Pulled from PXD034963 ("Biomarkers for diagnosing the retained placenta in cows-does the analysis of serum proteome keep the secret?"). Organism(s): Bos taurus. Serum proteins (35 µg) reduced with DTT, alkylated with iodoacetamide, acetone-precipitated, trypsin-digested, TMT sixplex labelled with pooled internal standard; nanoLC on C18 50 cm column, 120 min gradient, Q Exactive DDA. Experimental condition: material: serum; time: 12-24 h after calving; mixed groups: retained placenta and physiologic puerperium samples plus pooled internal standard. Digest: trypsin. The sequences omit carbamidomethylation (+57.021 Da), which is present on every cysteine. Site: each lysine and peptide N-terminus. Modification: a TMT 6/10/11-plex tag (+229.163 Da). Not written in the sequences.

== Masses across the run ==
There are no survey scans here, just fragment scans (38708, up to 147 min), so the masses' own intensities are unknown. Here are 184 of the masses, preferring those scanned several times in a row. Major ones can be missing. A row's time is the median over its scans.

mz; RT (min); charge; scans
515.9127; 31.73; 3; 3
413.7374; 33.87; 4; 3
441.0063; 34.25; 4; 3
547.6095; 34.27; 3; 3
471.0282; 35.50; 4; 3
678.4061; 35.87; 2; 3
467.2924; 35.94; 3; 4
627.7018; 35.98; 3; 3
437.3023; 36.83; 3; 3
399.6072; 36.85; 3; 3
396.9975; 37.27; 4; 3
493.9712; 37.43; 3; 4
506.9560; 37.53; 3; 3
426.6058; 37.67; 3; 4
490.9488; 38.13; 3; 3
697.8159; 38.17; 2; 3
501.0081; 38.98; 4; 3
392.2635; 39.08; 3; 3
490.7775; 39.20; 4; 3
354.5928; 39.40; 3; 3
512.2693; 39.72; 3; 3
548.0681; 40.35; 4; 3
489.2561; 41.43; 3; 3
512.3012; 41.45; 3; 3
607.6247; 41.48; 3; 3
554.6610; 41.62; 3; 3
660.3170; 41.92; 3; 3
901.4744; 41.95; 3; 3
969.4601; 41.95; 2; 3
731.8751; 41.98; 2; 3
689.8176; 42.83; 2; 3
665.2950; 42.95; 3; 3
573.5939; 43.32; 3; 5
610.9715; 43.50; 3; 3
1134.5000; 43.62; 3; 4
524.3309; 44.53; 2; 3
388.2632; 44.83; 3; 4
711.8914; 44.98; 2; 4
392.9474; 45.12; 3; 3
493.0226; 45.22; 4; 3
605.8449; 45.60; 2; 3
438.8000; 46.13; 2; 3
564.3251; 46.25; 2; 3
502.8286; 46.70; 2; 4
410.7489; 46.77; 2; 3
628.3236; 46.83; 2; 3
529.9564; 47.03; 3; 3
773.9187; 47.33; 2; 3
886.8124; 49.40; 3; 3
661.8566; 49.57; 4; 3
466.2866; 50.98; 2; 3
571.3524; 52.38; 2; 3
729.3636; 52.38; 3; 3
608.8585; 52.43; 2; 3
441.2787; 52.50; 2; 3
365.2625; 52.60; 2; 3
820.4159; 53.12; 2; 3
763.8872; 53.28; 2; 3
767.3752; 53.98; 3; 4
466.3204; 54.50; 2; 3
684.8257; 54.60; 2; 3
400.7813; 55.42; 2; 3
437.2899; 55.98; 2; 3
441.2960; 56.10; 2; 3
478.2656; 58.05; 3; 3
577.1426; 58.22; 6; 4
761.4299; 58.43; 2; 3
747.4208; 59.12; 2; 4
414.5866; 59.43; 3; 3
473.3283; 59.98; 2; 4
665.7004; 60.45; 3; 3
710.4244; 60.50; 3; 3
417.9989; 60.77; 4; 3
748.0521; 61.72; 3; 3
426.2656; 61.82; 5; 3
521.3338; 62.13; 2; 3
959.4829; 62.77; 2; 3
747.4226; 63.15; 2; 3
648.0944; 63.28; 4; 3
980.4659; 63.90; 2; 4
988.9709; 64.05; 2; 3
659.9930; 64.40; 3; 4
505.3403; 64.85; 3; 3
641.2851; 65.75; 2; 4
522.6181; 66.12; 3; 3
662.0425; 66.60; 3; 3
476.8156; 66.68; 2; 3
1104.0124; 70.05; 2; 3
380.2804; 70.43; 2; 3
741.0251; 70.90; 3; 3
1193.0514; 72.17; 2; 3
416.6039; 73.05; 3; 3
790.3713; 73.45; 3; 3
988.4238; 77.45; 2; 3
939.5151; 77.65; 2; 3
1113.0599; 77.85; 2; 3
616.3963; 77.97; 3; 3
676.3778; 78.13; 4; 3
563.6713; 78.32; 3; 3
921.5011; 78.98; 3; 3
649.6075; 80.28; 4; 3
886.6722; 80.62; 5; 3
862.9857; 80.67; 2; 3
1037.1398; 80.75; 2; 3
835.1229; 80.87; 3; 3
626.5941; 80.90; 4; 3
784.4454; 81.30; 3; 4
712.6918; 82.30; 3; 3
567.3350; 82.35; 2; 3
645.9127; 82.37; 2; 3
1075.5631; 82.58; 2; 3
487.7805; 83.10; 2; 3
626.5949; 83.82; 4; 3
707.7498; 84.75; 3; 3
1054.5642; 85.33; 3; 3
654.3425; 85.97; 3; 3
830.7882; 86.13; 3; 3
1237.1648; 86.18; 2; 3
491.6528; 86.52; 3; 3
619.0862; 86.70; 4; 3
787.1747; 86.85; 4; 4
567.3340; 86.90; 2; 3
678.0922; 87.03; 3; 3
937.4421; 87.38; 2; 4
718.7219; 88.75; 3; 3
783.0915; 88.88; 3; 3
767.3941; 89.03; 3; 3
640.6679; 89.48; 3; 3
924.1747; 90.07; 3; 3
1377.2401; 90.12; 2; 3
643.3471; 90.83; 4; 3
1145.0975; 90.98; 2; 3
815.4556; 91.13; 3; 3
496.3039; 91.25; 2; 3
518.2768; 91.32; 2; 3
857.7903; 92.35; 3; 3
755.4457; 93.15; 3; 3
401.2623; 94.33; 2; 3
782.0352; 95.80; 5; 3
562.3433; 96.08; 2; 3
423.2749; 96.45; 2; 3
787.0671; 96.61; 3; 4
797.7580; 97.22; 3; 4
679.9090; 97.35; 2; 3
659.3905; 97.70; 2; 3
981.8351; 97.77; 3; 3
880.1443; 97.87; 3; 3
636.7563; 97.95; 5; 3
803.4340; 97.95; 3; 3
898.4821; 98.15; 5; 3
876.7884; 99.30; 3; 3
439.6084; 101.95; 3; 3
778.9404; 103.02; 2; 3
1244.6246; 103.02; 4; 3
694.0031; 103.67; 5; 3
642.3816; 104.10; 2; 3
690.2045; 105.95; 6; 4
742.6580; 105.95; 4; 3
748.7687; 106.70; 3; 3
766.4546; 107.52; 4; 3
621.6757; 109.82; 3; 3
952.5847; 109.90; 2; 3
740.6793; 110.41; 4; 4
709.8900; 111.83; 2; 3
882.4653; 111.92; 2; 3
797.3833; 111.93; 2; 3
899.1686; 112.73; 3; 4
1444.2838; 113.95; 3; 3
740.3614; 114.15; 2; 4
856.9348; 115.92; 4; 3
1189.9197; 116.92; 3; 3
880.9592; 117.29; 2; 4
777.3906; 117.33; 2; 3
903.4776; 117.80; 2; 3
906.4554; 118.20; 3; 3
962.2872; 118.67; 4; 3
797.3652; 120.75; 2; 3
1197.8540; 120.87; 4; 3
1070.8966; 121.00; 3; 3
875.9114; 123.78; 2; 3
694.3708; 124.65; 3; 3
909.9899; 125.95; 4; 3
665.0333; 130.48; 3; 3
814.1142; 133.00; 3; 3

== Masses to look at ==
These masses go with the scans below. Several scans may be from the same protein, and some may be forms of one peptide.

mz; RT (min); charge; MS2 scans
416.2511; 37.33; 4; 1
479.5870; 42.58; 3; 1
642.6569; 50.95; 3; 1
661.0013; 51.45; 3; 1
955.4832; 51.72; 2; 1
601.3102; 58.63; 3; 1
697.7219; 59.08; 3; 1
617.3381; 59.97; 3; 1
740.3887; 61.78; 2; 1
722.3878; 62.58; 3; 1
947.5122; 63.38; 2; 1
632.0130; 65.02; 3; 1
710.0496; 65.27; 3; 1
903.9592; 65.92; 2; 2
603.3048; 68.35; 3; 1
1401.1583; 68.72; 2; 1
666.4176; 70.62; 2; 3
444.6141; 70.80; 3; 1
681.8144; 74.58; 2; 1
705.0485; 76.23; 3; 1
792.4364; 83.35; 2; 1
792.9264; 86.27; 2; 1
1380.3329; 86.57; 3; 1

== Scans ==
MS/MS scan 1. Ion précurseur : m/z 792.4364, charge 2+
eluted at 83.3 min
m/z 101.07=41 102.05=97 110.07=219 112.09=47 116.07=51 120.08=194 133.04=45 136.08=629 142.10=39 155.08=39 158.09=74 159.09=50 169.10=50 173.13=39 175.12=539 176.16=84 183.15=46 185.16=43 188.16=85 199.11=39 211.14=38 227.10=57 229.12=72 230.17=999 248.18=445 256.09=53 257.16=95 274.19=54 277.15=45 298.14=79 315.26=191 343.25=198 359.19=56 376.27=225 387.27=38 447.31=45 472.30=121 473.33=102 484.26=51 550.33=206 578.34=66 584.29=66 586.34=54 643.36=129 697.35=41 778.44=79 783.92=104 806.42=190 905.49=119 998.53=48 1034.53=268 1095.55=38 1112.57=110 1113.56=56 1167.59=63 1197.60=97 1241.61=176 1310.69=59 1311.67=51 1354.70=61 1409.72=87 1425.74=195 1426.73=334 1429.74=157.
Shortlist: {"IENGYVEYLVR": "almost certain, 99%"}
Source protein: Haptoglobin (HP, Q2TBU0)
Ion assignments: cleaved tag at 230.17 | Y immonium at 136.08 | y(1) at 175.12 | b(7) at 1034.53 | y(4) at 550.33 | b(1) at 343.25 | a(1) at 315.26 | b(5) at 806.42 | y(10) at 1241.61 | b(4) at 643.36 | b(2) at 472.30 | b(6) at 905.49 | y(9) at 1112.57 | parent-NH3 2+ at 783.92 | b(8) at 1197.60 | E immonium at 102.05 | y(2)-NH3 at 257.16 | y(6) at 778.44 | y(1)-NH3 at 158.09 | VE internal at 229.12 | b(9) at 1310.69 | y(2) at 274.19 | b(3) at 586.34 | y(8) at 998.53 | R-NH3 immonium at 112.09 | YL internal at 277.15 | y(9)-NH3 at 1095.55 | y(3) at 387.27

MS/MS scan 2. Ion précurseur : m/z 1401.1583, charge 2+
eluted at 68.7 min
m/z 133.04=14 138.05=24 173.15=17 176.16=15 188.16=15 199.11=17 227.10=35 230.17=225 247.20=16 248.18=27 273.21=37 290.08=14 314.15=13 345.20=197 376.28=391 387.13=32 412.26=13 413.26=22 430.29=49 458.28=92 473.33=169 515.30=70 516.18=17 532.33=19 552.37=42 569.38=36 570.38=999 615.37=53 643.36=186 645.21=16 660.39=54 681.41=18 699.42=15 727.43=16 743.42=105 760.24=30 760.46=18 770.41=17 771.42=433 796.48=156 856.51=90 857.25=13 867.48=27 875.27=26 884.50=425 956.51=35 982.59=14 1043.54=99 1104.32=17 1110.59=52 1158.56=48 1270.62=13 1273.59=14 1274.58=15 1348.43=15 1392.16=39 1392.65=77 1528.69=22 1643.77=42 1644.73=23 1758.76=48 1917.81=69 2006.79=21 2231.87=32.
Shortlist: {"DIGQQLPECEEDDSCPEPPK": "almost certain, 99%"}
Source protein: Haptoglobin (HP, Q2TBU0)
Ion assignments: y(3) at 570.38 | b(5) at 771.42 | b(6) at 884.50 | y(1) at 376.28 | cleaved tag at 230.17 | b(1) at 345.20 | b(4) at 643.36 | y(2) at 473.33 | y(5) at 796.48 | a(5) at 743.42 | y(7) at 1043.54 | b(2) at 458.28 | a(6) at 856.51 | parent-NH3 2+ at 1392.65 | b(3) at 515.30 | y(14) at 1917.81 | a(4) at 615.37 | b(8) at 1110.59 | a(2) at 430.29 | y(8) at 1158.56 | b(13) at 1758.76 | y(3)-H2O at 552.37 | parent-H2O 2+ at 1392.16 | y(6) at 956.51 | PE internal at 227.10 | PEC internal at 387.13 | PECEED internal at 760.24 | b(6)-NH3 at 867.48 | y(4)-H2O at 681.41 | PECE internal at 516.18 | PE-CO internal at 199.11 | PECEE internal at 645.21 | y(4) at 699.42 | y(9) M+1 at 1274.58 | y(9) at 1273.59 | EC internal at 290.08 | C(cam) immonium at 133.04 | b(9) at 1270.62 | GQQ internal at 314.15

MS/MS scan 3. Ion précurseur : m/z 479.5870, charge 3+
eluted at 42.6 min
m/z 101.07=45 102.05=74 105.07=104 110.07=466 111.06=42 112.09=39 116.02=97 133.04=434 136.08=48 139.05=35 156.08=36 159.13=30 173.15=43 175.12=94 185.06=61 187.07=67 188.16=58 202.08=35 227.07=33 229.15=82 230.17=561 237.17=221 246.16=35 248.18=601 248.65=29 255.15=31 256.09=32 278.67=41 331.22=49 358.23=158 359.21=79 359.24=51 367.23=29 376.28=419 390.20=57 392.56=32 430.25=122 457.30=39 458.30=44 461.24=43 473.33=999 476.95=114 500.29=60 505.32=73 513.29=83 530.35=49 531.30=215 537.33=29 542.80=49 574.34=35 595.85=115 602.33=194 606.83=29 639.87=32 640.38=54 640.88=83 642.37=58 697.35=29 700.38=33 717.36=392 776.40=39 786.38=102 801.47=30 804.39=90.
Shortlist: {"EATADSCPK": "almost certain, 99%"}
Source protein: Haptoglobin (HP, Q2TBU0)
Ion assignments: y(2) at 473.33 | cleaved tag at 230.17 | C(cam) immonium at 133.04 | y(1) at 376.28 | b(5) at 717.36 | y(2) 2+ at 237.17 | b(3) at 531.30 | b(4) at 602.33 | b(2) at 430.25 | b(6)-H2O at 786.38 | b(6) at 804.39 | b(3)-H2O at 513.29 | b(1) at 359.21 | E immonium at 102.05 | a(1) at 331.22 | a(6) at 776.40 | a(4) at 574.34

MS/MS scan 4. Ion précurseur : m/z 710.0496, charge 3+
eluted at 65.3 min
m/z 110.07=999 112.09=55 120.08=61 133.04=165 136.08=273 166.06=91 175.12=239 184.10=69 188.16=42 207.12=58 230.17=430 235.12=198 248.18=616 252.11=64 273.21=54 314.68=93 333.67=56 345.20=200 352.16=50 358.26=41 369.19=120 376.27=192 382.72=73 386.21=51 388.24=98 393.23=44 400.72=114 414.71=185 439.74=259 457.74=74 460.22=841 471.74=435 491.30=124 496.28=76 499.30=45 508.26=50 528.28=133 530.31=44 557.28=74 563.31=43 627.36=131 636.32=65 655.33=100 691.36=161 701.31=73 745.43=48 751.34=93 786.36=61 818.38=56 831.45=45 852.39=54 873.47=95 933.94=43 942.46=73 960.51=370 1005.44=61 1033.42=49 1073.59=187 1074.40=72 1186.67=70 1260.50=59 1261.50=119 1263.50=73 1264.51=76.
Shortlist: {"M(ox)VSQHNLISGATLINER": "almost certain, 99%"}
Source protein: Haptoglobin (HP, Q2TBU0)
Ion assignments: H immonium at 110.07 | b(6) 2+ at 471.74 | cleaved tag at 230.17 | y(9) at 960.51 | y(1) at 175.12 | y(10) at 1073.59 | b(5) 2+ at 414.71 | b(4) at 691.36 | b(7) 2+ at 528.28 | b(4)-CH4SO at 627.36 | b(6) at 942.46 | y(11) at 1186.67 | R-NH3 immonium at 112.09 | b(3) at 563.31
Apparently also in the isolation window: DYFMSCPNR, charge 2, m/z 709.82; its peaks: y(3) at 386.21 | b(2) at 508.26 | b(3) at 655.33 | b(4) at 786.36 | b(6) at 1033.42

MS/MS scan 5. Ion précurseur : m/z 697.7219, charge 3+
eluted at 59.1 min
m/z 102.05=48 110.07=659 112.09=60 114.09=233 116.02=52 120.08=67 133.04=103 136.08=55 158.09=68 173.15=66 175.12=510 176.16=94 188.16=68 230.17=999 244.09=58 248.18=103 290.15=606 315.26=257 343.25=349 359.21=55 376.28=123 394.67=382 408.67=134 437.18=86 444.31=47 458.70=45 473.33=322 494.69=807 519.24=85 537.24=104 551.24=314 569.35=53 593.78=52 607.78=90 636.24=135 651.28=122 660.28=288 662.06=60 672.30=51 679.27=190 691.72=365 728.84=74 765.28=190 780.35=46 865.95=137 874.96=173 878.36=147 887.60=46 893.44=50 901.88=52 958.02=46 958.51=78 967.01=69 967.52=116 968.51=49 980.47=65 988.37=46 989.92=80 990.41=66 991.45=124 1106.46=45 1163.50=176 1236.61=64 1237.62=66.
Shortlist: no confident match

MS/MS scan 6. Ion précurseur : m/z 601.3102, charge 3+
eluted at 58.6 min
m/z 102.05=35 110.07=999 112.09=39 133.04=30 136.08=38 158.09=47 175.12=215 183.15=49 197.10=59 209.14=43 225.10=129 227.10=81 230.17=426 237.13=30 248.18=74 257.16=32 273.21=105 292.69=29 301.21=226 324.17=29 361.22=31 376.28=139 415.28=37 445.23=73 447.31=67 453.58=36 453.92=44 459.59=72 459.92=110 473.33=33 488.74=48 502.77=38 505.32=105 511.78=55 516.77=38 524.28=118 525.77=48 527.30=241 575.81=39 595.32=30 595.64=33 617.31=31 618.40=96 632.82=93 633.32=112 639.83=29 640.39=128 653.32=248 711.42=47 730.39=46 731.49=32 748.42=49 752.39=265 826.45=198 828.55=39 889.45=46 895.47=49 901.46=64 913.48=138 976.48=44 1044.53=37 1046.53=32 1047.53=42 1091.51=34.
Shortlist: {"APEIAN(deam)SHVEYSVR": "highly likely, 90%"}
Source protein: Haptoglobin (HP, Q2TBU0)
Ion assignments: H immonium at 110.07 | cleaved tag at 230.17 | y(6) at 752.39 | y(5) at 653.32 | b(3) at 527.30 | b(1) at 301.21 | y(1) at 175.12 | b(6) at 826.45 | b(7) at 913.48 | SH internal at 225.10 | b(4) at 640.39 | y(4) at 524.28 | a(1) at 273.21 | PE internal at 227.10 | y(7) 2+ at 445.23 | SH-CO internal at 197.10 | b(7)-H2O at 895.47 | b(8) 2+ at 525.77 | y(8) 2+ at 488.74 | b(5) at 711.42 | y(1)-NH3 at 158.09 | y(7) at 889.45 | y(8) at 976.48 | HV-CO internal at 209.14 | R-NH3 immonium at 112.09 | Y immonium at 136.08 | b(8)-H2O 2+ at 516.77 | E immonium at 102.05 | y(9) at 1091.51 | parent-NH3 3+ at 595.64 | y(2)-NH3 at 257.16 | y(3) at 361.22 | parent-H2O 3+ at 595.32 | HV internal at 237.13 | SHV internal at 324.17 | b(10) 2+ at 639.83

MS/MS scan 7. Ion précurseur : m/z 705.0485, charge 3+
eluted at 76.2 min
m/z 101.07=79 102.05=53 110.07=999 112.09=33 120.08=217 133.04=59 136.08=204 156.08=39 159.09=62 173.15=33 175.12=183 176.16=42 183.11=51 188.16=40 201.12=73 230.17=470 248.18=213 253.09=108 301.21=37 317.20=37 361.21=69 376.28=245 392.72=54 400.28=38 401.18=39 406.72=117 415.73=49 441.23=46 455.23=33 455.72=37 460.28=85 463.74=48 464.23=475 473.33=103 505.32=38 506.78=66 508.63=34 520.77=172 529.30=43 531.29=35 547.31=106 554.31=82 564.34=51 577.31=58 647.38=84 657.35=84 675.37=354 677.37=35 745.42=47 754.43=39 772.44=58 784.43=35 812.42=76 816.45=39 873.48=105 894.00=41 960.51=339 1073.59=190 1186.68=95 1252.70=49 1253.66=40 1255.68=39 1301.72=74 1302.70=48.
Compared with scan 4, the neutral mass is about 15.00 Da lighter. Recurring here: that scan's y(1), y(9), y(10) and y(11). Shifted by that mass, divided by the ion's charge: that scan's b(6) 2+ to 464.23, b(7) 2+ to 520.77.
Shortlist: {"MVSQHN(deam)LISGATLINER": "almost certain, 99%"}
Source protein: Haptoglobin (HP, Q2TBU0)
Ion assignments: H immonium at 110.07 | b(6) 2+ at 464.23 | cleaved tag at 230.17 | b(4) at 675.37 | y(9) at 960.51 | y(10) at 1073.59 | y(1) at 175.12 | b(7) 2+ at 520.77 | b(5) 2+ at 406.72 | HN(deam) internal at 253.09 | b(3) at 547.31 | y(8) at 873.48 | y(11) at 1186.68 | b(2) at 460.28 | b(4)-H2O at 657.35 | a(4) at 647.38 | Q immonium at 101.07 | b(5) at 812.42 | y(12) at 1301.72 | IS internal at 201.12 | b(1) at 361.21 | b(8) 2+ at 577.31 | E immonium at 102.05 | IS-H2O internal at 183.11 | y(6) at 745.42 | b(3)-H2O at 529.30 | y(3)-NH3 at 401.18 | b(6)-NH3 2+ at 455.72 | y(4) at 531.29 | a(5) at 784.43 | R-NH3 immonium at 112.09 | b(6)-H2O 2+ at 455.23

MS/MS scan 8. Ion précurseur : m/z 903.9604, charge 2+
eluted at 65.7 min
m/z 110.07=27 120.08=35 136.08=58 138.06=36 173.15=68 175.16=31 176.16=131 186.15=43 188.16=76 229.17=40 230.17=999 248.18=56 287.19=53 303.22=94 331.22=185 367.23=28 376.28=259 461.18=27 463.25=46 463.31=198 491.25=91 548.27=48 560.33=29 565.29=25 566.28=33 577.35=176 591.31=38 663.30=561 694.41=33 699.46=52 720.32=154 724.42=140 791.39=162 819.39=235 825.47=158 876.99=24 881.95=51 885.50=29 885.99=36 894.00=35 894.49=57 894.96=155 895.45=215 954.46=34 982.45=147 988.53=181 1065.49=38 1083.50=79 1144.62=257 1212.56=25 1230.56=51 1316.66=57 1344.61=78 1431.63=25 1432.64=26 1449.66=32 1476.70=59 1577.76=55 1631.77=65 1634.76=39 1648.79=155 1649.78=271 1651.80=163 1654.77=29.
Shortlist: {"TCGDGVYTFNSK": "almost certain, 99%"}
Source protein: Haptoglobin (HP, Q2TBU0)
Ion assignments: cleaved tag at 230.17 | b(4) at 663.30 | y(1) at 376.28 | y(8) at 1144.62 | b(6) at 819.39 | parent-NH3 2+ at 895.45 | y(2) at 463.31 | b(1) at 331.22 | y(6) at 988.53 | y(3) at 577.35 | a(6) at 791.39 | y(5) at 825.47 | parent-H2O 2+ at 894.96 | b(5) at 720.32 | b(7) at 982.45 | y(4) at 724.42 | a(1) at 303.22 | b(2) at 491.25 | b(8) at 1083.50 | b(10) at 1344.61 | y(11) at 1476.70 | Y immonium at 136.08 | y(10) at 1316.66 | b(9) at 1230.56 | b(3) at 548.27 | a(2) at 463.25 | b(8)-H2O at 1065.49 | F immonium at 120.08 | a(7) at 954.46 | y(3)-NH3 at 560.33 | b(11) M+1 at 1432.64 | b(9)-H2O at 1212.56 | b(11) at 1431.63

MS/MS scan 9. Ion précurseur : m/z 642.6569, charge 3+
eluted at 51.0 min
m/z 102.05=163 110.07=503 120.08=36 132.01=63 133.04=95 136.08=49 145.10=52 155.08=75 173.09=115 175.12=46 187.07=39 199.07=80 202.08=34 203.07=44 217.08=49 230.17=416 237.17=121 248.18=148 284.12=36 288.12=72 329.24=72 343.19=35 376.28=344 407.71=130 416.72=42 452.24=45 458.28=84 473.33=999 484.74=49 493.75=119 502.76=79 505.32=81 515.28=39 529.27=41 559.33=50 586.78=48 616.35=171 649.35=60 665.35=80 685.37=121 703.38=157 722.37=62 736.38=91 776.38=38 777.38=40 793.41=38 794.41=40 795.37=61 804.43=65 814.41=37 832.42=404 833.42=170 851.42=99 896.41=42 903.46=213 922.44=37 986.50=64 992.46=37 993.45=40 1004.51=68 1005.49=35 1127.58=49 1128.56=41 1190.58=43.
Shortlist: unassigned

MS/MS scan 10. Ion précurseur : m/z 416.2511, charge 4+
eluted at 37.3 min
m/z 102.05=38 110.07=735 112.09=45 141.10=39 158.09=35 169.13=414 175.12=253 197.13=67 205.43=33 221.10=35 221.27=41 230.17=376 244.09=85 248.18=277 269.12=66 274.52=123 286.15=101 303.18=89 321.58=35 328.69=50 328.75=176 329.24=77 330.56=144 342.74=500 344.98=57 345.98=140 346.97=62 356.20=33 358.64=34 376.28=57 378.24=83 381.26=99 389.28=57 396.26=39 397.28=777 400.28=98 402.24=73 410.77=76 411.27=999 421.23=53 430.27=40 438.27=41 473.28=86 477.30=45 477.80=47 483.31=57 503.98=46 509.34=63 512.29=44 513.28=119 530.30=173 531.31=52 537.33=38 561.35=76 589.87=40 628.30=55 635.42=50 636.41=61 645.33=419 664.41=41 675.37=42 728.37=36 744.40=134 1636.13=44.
Shortlist: {"PKHPVDQVQR": "almost certain, 99%"}
Source protein: Haptoglobin (HP, Q2TBU0)
Ion assignments: b(3) 2+ at 411.27 | H immonium at 110.07 | b(2) 2+ at 342.74 | y(5) at 645.33 | PV-CO internal at 169.13 | cleaved tag at 230.17 | y(1) at 175.12 | y(4) at 530.30 | y(6) at 744.40 | b(3) 3+ at 274.52 | y(4)-NH3 at 513.28 | y(2)-NH3 at 286.15 | y(2) at 303.18 | DQ internal at 244.09 | b(6) 3+ at 378.24 | y(3) at 402.24 | PV internal at 197.13 | b(5) 2+ at 509.34 | y(5)-NH3 at 628.30 | y(7) 2+ at 421.23 | R-NH3 immonium at 112.09 | y(1)-NH3 at 158.09 | QVQ internal at 356.20

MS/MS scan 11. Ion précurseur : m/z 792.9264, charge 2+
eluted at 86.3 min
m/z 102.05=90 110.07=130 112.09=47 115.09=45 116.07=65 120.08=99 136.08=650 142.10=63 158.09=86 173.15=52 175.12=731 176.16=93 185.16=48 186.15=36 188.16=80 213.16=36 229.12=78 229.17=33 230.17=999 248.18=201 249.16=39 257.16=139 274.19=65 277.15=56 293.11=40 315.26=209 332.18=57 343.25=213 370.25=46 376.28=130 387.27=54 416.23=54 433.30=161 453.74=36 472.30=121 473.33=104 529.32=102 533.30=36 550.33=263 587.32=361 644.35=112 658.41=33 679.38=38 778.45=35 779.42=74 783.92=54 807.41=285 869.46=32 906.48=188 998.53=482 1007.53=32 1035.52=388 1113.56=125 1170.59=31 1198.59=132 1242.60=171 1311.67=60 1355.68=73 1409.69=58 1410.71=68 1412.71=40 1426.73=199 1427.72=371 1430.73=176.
Compared with scan 1, the neutral mass is about 0.98 Da heavier. Recurring here: scan 1's b(1), b(2), y(1), y(2), y(3), y(4), y(6) and y(8). Shifted by that mass: scan 1's b(3) to 587.32, b(4) to 644.35, b(5) to 807.41, b(6) to 906.48, b(7) to 1035.52.
Shortlist: {"IEN(deam)GYVEYLVR": "almost certain, 99%"}
Source protein: Haptoglobin (HP, Q2TBU0)
Ion assignments: cleaved tag at 230.17 | y(1) at 175.12 | Y immonium at 136.08 | y(8) at 998.53 | b(7) at 1035.52 | b(3) at 587.32 | b(5) at 807.41 | y(4) at 550.33 | b(1) at 343.25 | a(1) at 315.26 | b(6) at 906.48 | y(10) at 1242.60 | y(2)-NH3 at 257.16 | b(8) at 1198.59 | y(9) at 1113.56 | b(2) at 472.30 | b(4) at 644.35 | E immonium at 102.05 | y(1)-NH3 at 158.09 | VE internal at 229.12 | a(5) at 779.42 | y(2) at 274.19 | b(9) at 1311.67 | YL internal at 277.15 | parent-H2O 2+ at 783.92 | y(3) at 387.27 | LV-CO internal at 185.16 | R-NH3 immonium at 112.09 | y(3)-NH3 at 370.25 | EY internal at 293.11 | YL-CO internal at 249.16 | y(5) at 679.38 | LV internal at 213.16 | y(6) at 778.45 | a(7) at 1007.53 | a(8) at 1170.59

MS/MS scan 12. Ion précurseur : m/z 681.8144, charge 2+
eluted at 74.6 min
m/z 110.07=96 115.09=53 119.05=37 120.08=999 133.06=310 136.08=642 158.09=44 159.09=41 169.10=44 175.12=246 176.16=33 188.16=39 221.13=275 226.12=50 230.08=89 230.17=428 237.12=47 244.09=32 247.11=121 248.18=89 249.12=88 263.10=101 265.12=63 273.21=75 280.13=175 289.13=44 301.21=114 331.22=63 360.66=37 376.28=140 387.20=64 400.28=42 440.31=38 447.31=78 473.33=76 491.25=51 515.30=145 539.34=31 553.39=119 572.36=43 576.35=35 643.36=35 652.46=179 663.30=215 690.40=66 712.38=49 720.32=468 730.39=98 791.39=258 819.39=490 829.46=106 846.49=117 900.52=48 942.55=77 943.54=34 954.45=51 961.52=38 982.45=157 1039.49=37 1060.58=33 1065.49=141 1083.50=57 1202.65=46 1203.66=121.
Relative to scan 8, the neutral mass is about 444.29 Da lighter. Recurring here: that scan's b(1), b(2), b(4), b(5), b(6), b(7) and b(8). Moved by the same mass: scan 8's y(3) to 133.06 (y(1) here), y(4) to 280.13 (y(2) here).
Shortlist: {"TCGDGVYTFN": "almost certain, 99%"}
Source protein: Haptoglobin (HP, Q2TBU0)
Ion assignments: F immonium at 120.08 | Y immonium at 136.08 | b(6) at 819.39 | b(5) at 720.32 | cleaved tag at 230.17 | y(1) at 133.06 | TF-CO internal at 221.13 | a(6) at 791.39 | b(4) at 663.30 | y(2) at 280.13 | b(7) at 982.45 | b(8)-H2O at 1065.49 | YT-H2O internal at 247.11 | y(2)-NH3 at 263.10 | TF internal at 249.12 | b(1) at 331.22 | YT internal at 265.12 | b(8) at 1083.50 | b(2) at 491.25 | a(7) at 954.45 | YT-CO internal at 237.12

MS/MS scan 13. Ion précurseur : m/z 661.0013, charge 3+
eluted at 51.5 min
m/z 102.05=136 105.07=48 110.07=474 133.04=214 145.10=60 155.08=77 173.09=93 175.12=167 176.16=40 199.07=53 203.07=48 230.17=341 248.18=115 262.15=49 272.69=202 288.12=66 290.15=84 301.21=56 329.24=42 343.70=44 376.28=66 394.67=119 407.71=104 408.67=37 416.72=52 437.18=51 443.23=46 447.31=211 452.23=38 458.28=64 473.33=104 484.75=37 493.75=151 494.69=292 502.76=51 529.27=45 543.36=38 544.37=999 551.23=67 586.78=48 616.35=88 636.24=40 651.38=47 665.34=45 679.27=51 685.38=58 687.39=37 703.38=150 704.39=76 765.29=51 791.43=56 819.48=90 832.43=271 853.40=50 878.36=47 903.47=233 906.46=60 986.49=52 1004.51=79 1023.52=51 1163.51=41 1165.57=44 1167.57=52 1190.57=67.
Shortlist: {"VETGSEATADSCPKA": "almost certain, 99%"}
Source protein: Haptoglobin (HP, Q2TBU0)
Ion assignments: y(3) at 544.37 | cleaved tag at 230.17 | b(6) at 832.43 | b(7) at 903.47 | C(cam) immonium at 133.04 | y(2) at 447.31 | y(3) 2+ at 272.69 | b(5) at 703.38 | E immonium at 102.05 | b(4) at 616.35 | b(8) at 1004.51 | y(4) at 704.39 | b(10) at 1190.57 | ETG internal at 288.12 | b(2) at 458.28 | y(6) at 906.46 | b(5)-H2O at 685.38 | y(5) at 791.43 | b(8)-H2O at 986.49 | b(1) at 329.24

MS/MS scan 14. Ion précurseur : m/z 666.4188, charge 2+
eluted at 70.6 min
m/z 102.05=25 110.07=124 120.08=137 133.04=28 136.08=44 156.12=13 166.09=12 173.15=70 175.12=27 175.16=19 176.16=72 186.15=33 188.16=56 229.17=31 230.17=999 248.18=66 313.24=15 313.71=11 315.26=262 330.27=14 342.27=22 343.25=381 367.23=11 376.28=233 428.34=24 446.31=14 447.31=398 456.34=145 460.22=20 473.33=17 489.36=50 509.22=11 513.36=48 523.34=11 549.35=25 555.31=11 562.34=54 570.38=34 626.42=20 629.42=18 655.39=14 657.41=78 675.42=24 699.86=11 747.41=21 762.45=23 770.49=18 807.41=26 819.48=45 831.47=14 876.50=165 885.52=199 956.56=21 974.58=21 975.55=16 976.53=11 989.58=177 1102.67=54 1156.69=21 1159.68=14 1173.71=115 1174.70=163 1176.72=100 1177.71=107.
Shortlist: {"IIGGSLDAK": "almost certain, 99%"}
Source protein: Haptoglobin (HP, Q2TBU0)
Ion assignments: cleaved tag at 230.17 | y(2) at 447.31 | b(1) at 343.25 | a(1) at 315.26 | y(1) at 376.28 | b(7) at 885.52 | y(8) at 989.58 | y(7) at 876.50 | b(2) at 456.34 | b(5) at 657.41 | y(3) at 562.34 | b(3) at 513.36 | y(6) at 819.48 | b(4) at 570.38 | a(2) at 428.34 | y(4) at 675.42 | y(5) at 762.45 | b(8) at 956.56 | a(5) at 629.42 | b(6) at 770.49

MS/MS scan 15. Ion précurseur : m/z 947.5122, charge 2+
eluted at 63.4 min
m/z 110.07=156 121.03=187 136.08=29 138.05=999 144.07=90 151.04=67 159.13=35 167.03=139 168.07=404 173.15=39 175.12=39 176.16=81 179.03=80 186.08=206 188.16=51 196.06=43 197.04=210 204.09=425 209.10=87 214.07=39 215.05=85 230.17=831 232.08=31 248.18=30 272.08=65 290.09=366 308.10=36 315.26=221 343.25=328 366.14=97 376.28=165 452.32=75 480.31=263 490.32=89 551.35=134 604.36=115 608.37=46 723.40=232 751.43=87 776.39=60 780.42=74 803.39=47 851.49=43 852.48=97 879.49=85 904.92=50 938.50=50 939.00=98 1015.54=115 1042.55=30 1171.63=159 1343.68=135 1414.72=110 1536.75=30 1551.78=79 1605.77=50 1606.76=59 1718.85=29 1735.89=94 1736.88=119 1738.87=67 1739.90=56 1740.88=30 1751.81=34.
Shortlist: {"LHAGN(deam)GVYTFNNK": "almost certain, 99%"}
Source protein: Haptoglobin (HP, Q2TBU0)
Ion assignments: cleaved tag at 230.17 | b(1) at 343.25 | b(2) at 480.31 | b(5) at 723.40 | a(1) at 315.26 | y(1) at 376.28 | y(8) at 1171.63 | H immonium at 110.07 | y(10) at 1343.68 | b(3) at 551.35 | y(3) at 604.36 | y(6) at 1015.54 | y(11) at 1414.72 | parent-NH3 2+ at 939.00 | y(5) at 852.48 | y(2) at 490.32 | y(4) at 751.43 | b(7) at 879.49 | y(12) at 1551.78 | a(2) at 452.32 | b(6) at 780.42 | y(12) 2+ at 776.39 | parent-H2O 2+ at 938.50 | b(4) at 608.37 | a(7) at 851.49 | b(8) at 1042.55 | Y immonium at 136.08

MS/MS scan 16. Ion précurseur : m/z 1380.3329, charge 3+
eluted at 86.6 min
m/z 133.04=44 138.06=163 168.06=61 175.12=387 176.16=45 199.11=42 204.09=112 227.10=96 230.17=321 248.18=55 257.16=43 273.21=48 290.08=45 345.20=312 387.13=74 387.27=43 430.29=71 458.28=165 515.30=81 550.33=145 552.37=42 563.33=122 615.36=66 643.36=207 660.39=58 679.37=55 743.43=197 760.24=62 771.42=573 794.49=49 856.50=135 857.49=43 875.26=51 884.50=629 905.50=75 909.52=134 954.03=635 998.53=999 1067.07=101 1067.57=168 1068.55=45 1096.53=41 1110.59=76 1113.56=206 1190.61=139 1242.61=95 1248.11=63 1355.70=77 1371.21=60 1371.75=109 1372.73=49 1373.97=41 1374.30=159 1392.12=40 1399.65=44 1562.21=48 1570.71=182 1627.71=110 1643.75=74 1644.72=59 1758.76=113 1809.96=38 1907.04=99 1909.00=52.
Shortlist: {"DIGQQLPECEEDDSCPEPPKIEN(deam)GYVEYLVR selected as M+1": "highly likely, 90%"}
Source protein: Haptoglobin (HP, Q2TBU0)
Ion assignments: y(8) at 998.53 | y(14) 2+ at 954.03 | b(6) at 884.50 | b(5) at 771.42 | y(1) at 175.12 | cleaved tag at 230.17 | b(1) at 345.20 | b(4) at 643.36 | y(9) at 1113.56 | a(5) at 743.43 | b(23) 2+ at 1570.71 | y(16) 2+ M+1 at 1067.57 | b(2) at 458.28 | parent-NH3 3+ at 1374.30 | y(4) at 550.33 | y(18) 2+ at 1190.61 | a(6) at 856.50 | PPKIEN(deam) internal at 909.52 | b(13) at 1758.76 | y(25) 2+ at 1627.71 | y(16) 2+ at 1067.07 | y(14) at 1907.04 | PE internal at 227.10 | y(10) at 1242.61 | b(3) at 515.30 | y(11) at 1355.70 | b(8) at 1110.59 | y(13) 2+ at 905.50 | b(12) at 1643.75 | PEC internal at 387.13 | a(2) at 430.29 | a(4) at 615.36 | y(19) 2+ at 1248.11 | PECEED internal at 760.24 | y(5) at 679.37 | b(23)-NH3 2+ at 1562.21 | C(cam) immonium at 133.04 | b(10) at 1399.65 | y(3) at 387.27 | y(2)-NH3 at 257.16 | PPK internal at 552.37 | PE-CO internal at 199.11 | parent-H2O 3+ at 1373.97 | y(9)-NH3 at 1096.53 | b(20) 2+ at 1392.12

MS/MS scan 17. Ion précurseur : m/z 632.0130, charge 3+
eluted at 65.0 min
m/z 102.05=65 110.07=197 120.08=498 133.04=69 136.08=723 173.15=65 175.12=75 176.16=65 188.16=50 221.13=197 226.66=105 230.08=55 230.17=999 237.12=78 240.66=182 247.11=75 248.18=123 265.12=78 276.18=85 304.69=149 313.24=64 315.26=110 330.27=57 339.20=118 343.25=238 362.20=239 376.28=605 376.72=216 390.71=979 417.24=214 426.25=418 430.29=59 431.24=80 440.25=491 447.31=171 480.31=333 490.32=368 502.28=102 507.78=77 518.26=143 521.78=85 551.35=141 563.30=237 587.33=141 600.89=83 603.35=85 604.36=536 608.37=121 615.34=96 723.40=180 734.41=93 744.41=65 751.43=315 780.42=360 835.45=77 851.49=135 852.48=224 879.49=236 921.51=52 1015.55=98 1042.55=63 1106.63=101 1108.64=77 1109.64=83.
The same neutral mass as scan 15, at another charge, but 2 min later. Shared peaks include that scan's b(7), b(8), y(1), y(2), y(3), y(4), y(5) and y(6).
Shortlist: {"LHAGN(deam)GVYTFNNK": "almost certain, 99%"}
Source protein: Haptoglobin (HP, Q2TBU0)
Ion assignments: cleaved tag at 230.17 | b(6) 2+ at 390.71 | Y immonium at 136.08 | y(1) at 376.28 | y(3) at 604.36 | F immonium at 120.08 | b(7) 2+ at 440.25 | y(2) at 490.32 | b(6) at 780.42 | b(2) at 480.31 | y(4) at 751.43 | b(5) 2+ at 362.20 | b(1) at 343.25 | b(9)-H2O 2+ at 563.30 | b(7) at 879.49 | y(5) at 852.48 | H immonium at 110.07 | b(2) 2+ at 240.66 | b(5) at 723.40 | b(4) 2+ at 304.69 | y(3)-NH3 at 587.33 | b(3) at 551.35 | a(7) at 851.49 | b(4) at 608.37 | a(1) at 315.26 | y(6) at 1015.55 | y(4)-NH3 at 734.41 | b(3) 2+ at 276.18 | b(8) 2+ at 521.78 | b(7)-H2O 2+ at 431.24 | YT-CO internal at 237.12 | YT internal at 265.12 | y(5)-NH3 at 835.45 | YT-H2O internal at 247.11 | b(8) at 1042.55

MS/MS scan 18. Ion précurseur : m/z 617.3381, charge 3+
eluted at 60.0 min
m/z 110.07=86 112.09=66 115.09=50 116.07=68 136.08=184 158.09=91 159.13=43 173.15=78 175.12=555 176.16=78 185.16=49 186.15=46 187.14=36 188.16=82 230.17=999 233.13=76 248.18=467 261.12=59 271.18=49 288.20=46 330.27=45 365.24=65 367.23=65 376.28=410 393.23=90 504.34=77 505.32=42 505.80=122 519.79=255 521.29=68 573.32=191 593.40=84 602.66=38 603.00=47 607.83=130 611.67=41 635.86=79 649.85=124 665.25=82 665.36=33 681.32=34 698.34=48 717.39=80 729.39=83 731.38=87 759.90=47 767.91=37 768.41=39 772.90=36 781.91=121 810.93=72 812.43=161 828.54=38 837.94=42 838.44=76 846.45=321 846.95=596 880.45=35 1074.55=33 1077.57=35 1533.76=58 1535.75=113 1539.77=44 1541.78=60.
Shortlist: {"YQCKPYYTLR": "almost certain, 99%"}
Source protein: Haptoglobin (HP, Q2TBU0)
Ion assignments: cleaved tag at 230.17 | y(1) at 175.12 | b(4) 2+ at 519.79 | Y immonium at 136.08 | y(6) at 812.43 | b(6) 2+ at 649.85 | b(8) 2+ at 781.91 | y(1)-NH3 at 158.09 | b(1) at 393.23 | b(7) 2+ at 731.38 | y(9) 2+ at 729.39 | b(9) 2+ at 838.44 | b(2) at 521.29 | R-NH3 immonium at 112.09 | a(1) at 365.24 | y(2)-NH3 at 271.18 | y(5)-NH3 at 698.34 | y(2) at 288.20 | parent-NH3 3+ at 611.67 | b(8)-H2O 2+ at 772.90 | b(3) at 681.32 | y(8) 2+ at 665.36

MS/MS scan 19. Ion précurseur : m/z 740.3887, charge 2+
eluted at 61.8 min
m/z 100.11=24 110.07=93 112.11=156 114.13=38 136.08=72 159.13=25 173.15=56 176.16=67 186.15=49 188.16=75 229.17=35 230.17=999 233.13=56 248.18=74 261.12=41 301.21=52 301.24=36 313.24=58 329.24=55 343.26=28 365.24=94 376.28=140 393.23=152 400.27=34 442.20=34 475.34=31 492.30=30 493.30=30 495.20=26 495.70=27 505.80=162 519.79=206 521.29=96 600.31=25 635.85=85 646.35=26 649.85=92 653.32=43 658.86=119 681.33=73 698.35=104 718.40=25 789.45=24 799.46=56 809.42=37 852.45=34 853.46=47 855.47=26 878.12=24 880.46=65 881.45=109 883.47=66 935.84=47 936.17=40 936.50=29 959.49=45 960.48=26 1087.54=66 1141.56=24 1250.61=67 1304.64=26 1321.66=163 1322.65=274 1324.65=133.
Relative to scan 18, this peptide measures about 370.23 Da lighter. Shared peaks include that scan's b(1), b(2), b(3), b(4) 2+ and b(6) 2+. Moved by the same mass: that scan's y(6) to 442.20 (y(3) here).
Shortlist: {"YQCKPYY": "highly likely, 95%"}
Source protein: Haptoglobin (HP, Q2TBU0)
Ion assignments: cleaved tag at 230.17 | b(4) 2+ at 519.79 | b(1) at 393.23 | b(2) at 521.29 | a(1) at 365.24 | b(6) 2+ at 649.85 | b(3) at 681.33 | Y immonium at 136.08 | y(6) at 1087.54 | y(4) at 799.46 | y(5) at 959.49 | a(3) at 653.32 | y(3) at 442.20 | a(2) at 493.30 | QCK internal at 646.35

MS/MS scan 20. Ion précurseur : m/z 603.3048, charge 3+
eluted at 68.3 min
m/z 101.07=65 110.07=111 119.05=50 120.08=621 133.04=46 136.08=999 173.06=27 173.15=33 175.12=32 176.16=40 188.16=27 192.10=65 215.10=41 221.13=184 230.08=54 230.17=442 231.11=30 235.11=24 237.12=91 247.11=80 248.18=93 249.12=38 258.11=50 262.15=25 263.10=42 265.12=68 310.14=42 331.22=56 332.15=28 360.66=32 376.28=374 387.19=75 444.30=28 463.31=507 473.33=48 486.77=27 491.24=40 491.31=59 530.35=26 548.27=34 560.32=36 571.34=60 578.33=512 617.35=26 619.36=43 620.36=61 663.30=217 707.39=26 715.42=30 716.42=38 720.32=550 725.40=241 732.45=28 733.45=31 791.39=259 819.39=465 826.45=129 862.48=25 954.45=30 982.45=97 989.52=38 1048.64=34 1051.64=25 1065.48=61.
Relative to scan 8, this peptide measures about 0.99 Da heavier. Recurring here: that scan's b(1), b(3), b(4), b(5), b(6), b(7), y(1) and y(2). Shifted by that mass: that scan's y(3) to 578.33, y(4) to 725.40, y(5) to 826.45, y(6) to 989.52.
Shortlist: {"TCGDGVYTFN(deam)SK": "almost certain, 99%"}
Source protein: Haptoglobin (HP, Q2TBU0)
Ion assignments: Y immonium at 136.08 | F immonium at 120.08 | b(5) at 720.32 | y(3) at 578.33 | y(2) at 463.31 | b(6) at 819.39 | cleaved tag at 230.17 | y(1) at 376.28 | a(6) at 791.39 | y(4) at 725.40 | b(4) at 663.30 | TF-CO internal at 221.13 | y(5) at 826.45 | b(7) at 982.45 | YT-CO internal at 237.12 | YT-H2O internal at 247.11 | YT internal at 265.12 | b(8)-H2O at 1065.48 | b(1) at 331.22 | C(cam) immonium at 133.04 | FN(deam) internal at 263.10 | y(6) at 989.52 | TF internal at 249.12 | y(3)-H2O at 560.32 | b(3) at 548.27 | a(7) at 954.45 | TF-H2O internal at 231.11 | GD internal at 173.06 | y(4)-H2O at 707.39 | FN(deam)-CO internal at 235.11

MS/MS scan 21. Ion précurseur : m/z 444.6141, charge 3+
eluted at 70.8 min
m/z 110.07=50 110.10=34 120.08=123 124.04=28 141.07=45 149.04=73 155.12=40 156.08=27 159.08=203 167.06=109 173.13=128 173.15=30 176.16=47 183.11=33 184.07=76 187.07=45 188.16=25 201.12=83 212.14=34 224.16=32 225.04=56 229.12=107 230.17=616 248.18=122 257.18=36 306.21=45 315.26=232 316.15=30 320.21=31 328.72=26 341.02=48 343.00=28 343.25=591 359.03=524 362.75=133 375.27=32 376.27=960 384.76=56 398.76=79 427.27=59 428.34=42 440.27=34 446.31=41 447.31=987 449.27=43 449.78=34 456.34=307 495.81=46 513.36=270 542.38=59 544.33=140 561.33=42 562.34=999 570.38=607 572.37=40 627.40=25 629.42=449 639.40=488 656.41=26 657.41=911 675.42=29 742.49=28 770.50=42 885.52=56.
Same neutral mass as scan 14, in a different charge state and at about the same time. Recurring here: that scan's b(4), b(5), b(6), b(7), y(1), y(2), y(3) and y(4).
Shortlist: {"IIGGSLDAK": "almost certain, 99%"}
Source protein: Haptoglobin (HP, Q2TBU0)
Ion assignments: y(3) at 562.34 | y(2) at 447.31 | y(1) at 376.27 | b(5) at 657.41 | cleaved tag at 230.17 | b(4) at 570.38 | b(1) at 343.25 | b(5)-H2O at 639.40 | a(5) at 629.42 | b(2) at 456.34 | b(3) at 513.36 | a(1) at 315.26 | DA-CO internal at 159.08 | y(3)-H2O at 544.33 | SL-CO internal at 173.13 | LD internal at 229.12 | SL internal at 201.12 | a(4) at 542.38 | b(7) at 885.52 | DA internal at 187.07 | a(2) at 428.34 | b(6) at 770.50 | SL-H2O internal at 183.11 | y(2) 2+ at 224.16 | SLD internal at 316.15 | y(4) at 675.42

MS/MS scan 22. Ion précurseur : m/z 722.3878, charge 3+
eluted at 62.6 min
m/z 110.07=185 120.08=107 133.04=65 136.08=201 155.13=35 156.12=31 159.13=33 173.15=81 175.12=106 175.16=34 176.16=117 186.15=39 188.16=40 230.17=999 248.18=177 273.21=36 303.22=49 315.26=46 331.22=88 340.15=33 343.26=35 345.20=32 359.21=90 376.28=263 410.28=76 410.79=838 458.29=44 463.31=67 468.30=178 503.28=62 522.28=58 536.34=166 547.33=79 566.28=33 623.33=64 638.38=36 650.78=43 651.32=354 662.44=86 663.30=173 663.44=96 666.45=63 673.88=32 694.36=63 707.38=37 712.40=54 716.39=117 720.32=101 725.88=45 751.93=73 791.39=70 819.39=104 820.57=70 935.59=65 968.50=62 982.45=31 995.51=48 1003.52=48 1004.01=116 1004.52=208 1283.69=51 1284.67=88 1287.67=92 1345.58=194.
Against scan 20, this peptide measures about 357.25 Da heavier. The peaks in common include that scan's b(1), b(4), b(5), b(6), b(7) and y(1). Shifted by that mass: scan 20's y(2) to 820.57 (y(3) here), y(3) to 935.59 (y(4) here).
Shortlist: {"TCGDGVYTFN(deam)SKK": "almost certain, 98%"}
Source protein: Haptoglobin (HP, Q2TBU0)
Ion assignments: cleaved tag at 230.17 | y(3) 2+ at 410.79 | y(1) at 376.28 | Y immonium at 136.08 | b(10) at 1345.58 | y(4) 2+ at 468.30 | b(4) at 663.30 | parent-H2O 3+ at 716.39 | F immonium at 120.08 | b(6) at 819.39 | b(5) at 720.32 | b(1) at 331.22 | y(9) 2+ at 751.93 | a(6) at 791.39 | y(3) at 820.57 | C(cam) immonium at 133.04 | y(4) at 935.59 | a(1) at 303.22 | y(7) 2+ at 673.88 | b(7) at 982.45

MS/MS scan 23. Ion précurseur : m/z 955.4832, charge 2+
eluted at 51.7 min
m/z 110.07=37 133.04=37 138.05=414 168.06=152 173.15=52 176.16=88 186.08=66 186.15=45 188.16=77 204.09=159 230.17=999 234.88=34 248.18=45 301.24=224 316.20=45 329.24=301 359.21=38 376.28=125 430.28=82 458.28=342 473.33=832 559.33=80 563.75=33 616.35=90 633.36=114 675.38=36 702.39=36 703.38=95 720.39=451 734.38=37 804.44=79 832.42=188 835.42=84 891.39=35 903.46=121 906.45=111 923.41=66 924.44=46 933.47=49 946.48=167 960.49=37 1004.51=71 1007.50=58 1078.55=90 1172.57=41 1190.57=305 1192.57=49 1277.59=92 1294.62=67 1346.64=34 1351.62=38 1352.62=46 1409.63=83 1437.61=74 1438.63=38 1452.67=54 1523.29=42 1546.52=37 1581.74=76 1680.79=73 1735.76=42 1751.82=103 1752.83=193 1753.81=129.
Compared with scan 13, the neutral mass is about 71.03 Da lighter. The peaks in common include that scan's b(1), b(2), b(4), b(5), b(6), b(7), b(8) and b(10). Shifted by that mass: scan 13's y(2) to 376.28 (y(1) here), y(3) to 473.33 (y(2) here), y(4) to 633.36 (y(3) here), y(5) to 720.39 (y(4) here), y(6) to 835.42 (y(5) here).
Shortlist: {"VETGSEATADSCPK": "almost certain, 99%"}
Source protein: Haptoglobin (HP, Q2TBU0)
Ion assignments: cleaved tag at 230.17 | y(2) at 473.33 | y(4) at 720.39 | b(2) at 458.28 | b(10) at 1190.57 | b(1) at 329.24 | a(1) at 301.24 | b(6) at 832.42 | parent-H2O 2+ at 946.48 | y(1) at 376.28 | b(7) at 903.46 | y(3) at 633.36 | y(6) at 906.45 | b(5) at 703.38 | b(11) at 1277.59 | y(8) at 1078.55 | b(4) at 616.35 | y(5) at 835.42 | a(2) at 430.28 | b(3) at 559.33 | y(13) at 1581.74 | b(8) at 1004.51 | y(10) at 1294.62 | y(7) at 1007.50 | y(12) at 1452.67 | y(11) M+1 at 1352.62 | b(10)-H2O at 1172.57 | y(11) at 1351.62 | C(cam) immonium at 133.04 | a(5) at 675.38 | y(4)-H2O at 702.39

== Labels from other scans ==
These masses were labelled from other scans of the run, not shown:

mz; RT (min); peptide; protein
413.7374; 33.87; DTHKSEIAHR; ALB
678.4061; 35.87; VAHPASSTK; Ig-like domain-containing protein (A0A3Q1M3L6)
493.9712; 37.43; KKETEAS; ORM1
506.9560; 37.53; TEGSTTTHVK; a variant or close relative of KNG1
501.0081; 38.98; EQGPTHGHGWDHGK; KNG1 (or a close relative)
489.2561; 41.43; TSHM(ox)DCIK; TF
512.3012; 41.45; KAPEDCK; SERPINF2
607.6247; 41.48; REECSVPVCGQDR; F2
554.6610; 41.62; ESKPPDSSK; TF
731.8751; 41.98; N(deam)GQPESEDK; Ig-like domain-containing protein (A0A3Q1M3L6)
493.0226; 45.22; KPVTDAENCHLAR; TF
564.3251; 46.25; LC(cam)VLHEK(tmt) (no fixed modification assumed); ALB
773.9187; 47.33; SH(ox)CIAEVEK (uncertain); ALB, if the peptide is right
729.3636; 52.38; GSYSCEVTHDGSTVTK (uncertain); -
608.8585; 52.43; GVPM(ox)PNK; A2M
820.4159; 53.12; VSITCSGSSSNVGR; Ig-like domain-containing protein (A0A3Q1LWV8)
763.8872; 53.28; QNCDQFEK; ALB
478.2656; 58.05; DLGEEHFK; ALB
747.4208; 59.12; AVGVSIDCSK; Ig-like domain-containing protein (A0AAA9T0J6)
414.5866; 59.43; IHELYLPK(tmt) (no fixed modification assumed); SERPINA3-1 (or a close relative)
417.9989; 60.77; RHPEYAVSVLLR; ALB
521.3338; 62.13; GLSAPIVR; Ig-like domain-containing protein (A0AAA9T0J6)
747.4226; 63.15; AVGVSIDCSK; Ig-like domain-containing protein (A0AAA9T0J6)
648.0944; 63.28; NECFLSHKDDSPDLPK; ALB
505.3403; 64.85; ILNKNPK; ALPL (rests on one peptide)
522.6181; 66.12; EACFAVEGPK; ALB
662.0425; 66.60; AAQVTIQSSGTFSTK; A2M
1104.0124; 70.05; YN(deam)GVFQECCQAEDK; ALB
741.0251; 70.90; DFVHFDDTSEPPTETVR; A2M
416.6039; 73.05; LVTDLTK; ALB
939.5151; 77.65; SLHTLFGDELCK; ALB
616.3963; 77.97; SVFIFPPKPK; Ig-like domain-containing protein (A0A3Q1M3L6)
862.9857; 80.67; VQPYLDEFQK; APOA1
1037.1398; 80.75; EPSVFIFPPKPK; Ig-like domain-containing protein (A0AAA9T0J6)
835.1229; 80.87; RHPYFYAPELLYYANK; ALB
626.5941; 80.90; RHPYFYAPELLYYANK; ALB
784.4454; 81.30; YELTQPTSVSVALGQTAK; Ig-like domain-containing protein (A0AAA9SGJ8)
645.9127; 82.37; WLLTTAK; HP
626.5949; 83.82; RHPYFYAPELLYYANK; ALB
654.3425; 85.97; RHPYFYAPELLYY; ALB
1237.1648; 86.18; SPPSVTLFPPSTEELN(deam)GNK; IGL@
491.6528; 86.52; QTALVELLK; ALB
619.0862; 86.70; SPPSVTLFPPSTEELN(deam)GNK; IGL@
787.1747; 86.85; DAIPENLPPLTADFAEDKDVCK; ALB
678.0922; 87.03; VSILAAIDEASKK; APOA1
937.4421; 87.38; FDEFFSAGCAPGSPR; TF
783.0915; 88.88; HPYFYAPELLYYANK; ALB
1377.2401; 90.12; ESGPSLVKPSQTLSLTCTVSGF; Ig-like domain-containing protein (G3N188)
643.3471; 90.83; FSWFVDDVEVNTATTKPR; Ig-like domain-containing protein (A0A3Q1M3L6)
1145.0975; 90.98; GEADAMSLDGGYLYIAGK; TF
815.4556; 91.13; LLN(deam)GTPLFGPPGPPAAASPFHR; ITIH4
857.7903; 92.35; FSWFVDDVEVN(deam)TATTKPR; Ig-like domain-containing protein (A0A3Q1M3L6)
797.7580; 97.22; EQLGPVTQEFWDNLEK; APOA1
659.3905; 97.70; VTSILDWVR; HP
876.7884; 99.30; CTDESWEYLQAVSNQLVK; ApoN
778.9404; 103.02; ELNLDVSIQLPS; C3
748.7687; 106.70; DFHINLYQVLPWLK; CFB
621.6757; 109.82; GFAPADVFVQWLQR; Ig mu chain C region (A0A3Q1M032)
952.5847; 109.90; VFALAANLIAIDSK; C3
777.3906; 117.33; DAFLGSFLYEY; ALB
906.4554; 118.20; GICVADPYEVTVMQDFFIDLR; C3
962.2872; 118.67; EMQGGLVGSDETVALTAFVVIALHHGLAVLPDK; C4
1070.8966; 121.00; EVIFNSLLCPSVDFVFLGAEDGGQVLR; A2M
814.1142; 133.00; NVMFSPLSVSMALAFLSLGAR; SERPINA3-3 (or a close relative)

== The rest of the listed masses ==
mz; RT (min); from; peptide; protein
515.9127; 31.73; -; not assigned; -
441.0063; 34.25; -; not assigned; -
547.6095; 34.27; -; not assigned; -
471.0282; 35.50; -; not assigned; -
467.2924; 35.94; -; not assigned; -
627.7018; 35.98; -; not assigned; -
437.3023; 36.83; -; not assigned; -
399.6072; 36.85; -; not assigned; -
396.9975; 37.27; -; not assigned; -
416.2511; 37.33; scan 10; PKHPVDQVQR; HP
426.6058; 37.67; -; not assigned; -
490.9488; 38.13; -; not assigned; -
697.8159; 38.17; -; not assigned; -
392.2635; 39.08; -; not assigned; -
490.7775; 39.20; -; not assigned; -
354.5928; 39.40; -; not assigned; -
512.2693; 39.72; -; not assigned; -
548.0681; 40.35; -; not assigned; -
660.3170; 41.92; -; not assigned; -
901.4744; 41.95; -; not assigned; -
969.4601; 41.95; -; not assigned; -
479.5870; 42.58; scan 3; EATADSCPK; HP
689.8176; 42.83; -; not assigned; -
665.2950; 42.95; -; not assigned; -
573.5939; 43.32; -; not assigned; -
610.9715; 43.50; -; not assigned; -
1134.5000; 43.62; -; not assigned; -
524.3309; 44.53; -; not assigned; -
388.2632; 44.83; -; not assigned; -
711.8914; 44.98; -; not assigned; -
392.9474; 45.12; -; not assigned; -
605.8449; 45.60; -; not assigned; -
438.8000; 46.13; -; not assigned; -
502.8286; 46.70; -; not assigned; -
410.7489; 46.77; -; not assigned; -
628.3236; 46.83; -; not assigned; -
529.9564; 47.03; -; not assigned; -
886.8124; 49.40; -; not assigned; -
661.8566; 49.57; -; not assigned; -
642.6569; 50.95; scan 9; not assigned; -
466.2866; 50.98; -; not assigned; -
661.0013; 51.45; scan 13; VETGSEATADSCPKA; HP
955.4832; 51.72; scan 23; VETGSEATADSCPK; HP
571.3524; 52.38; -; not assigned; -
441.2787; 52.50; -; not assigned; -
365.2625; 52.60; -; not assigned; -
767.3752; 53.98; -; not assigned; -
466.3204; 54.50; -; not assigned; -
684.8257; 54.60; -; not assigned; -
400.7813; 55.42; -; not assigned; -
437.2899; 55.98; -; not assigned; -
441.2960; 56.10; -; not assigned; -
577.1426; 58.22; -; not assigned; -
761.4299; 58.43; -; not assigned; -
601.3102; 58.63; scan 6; APEIAN(deam)SHVEYSVR; HP
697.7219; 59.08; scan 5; not assigned; -
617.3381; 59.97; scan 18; YQCKPYYTLR; HP
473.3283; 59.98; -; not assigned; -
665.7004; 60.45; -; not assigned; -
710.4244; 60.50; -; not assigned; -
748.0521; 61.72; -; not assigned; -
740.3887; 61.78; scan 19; YQCKPYY; HP
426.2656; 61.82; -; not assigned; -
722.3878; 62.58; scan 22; TCGDGVYTFN(deam)SKK; HP
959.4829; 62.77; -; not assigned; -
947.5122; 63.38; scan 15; LHAGN(deam)GVYTFNNK; HP
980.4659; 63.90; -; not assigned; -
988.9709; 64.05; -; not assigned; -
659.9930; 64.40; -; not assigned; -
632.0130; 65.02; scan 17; LHAGN(deam)GVYTFNNK; HP
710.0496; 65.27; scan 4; M(ox)VSQHNLISGATLINER; HP
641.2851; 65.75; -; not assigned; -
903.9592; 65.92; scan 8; TCGDGVYTFNSK; HP
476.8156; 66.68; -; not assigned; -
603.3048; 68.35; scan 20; TCGDGVYTFN(deam)SK; HP
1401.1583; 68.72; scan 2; DIGQQLPECEEDDSCPEPPK; HP
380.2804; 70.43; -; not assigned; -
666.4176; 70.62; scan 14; IIGGSLDAK; HP
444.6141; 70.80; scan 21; IIGGSLDAK; HP
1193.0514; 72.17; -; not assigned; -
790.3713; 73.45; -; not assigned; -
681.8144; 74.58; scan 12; TCGDGVYTFN; HP
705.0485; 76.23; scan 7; MVSQHN(deam)LISGATLINER; HP
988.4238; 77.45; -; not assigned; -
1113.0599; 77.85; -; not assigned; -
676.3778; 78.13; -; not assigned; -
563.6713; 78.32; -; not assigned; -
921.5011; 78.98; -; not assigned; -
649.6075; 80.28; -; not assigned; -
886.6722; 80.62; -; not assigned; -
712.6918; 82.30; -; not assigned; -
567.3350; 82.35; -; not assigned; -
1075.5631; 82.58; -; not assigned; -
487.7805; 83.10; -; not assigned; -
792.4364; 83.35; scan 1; IENGYVEYLVR; HP
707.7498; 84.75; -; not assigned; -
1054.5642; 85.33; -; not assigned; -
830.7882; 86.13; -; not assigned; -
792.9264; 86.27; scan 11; IEN(deam)GYVEYLVR; HP
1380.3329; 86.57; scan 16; DIGQQLPECEEDDSCPEPPKIEN(deam)GYVEYLVR selected as M+1; HP
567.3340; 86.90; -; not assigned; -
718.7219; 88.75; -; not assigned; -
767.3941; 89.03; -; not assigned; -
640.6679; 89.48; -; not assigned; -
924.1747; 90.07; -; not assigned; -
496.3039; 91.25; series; likely an ethoxylated polymer, in a series 44.026 Da apart in neutral mass; -
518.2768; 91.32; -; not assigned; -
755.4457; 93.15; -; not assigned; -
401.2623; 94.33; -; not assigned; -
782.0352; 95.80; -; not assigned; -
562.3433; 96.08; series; likely an ethoxylated polymer, in a series 44.026 Da apart in neutral mass; -
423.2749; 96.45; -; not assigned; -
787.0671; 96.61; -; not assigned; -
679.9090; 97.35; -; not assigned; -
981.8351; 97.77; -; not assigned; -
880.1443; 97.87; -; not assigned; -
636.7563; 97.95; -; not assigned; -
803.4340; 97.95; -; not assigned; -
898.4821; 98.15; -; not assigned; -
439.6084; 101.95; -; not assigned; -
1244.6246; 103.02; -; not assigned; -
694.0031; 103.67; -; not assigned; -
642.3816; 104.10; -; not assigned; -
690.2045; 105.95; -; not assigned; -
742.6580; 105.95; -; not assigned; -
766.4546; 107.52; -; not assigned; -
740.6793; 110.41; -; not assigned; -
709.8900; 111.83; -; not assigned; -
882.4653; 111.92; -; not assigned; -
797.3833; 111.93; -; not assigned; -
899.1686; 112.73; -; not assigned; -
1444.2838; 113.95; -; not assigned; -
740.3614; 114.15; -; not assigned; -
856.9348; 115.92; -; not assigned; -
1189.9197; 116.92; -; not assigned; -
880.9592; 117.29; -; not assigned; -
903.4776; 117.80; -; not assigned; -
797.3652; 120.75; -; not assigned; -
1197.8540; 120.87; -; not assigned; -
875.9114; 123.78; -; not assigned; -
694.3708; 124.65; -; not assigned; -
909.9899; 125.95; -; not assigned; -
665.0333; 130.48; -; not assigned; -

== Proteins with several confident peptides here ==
- Scans 1, 2, 3, 4, 6, 7, 8, 10, 11, 12, 13, 14, 15, 16, 17, 18, 19, 20, 21, 22 and 23: 16 peptides of Haptoglobin (HP, Q2TBU0). These scans cover residues 19-46, 55-67, 73-126, 147-165 and 174-190 of its 401 residues.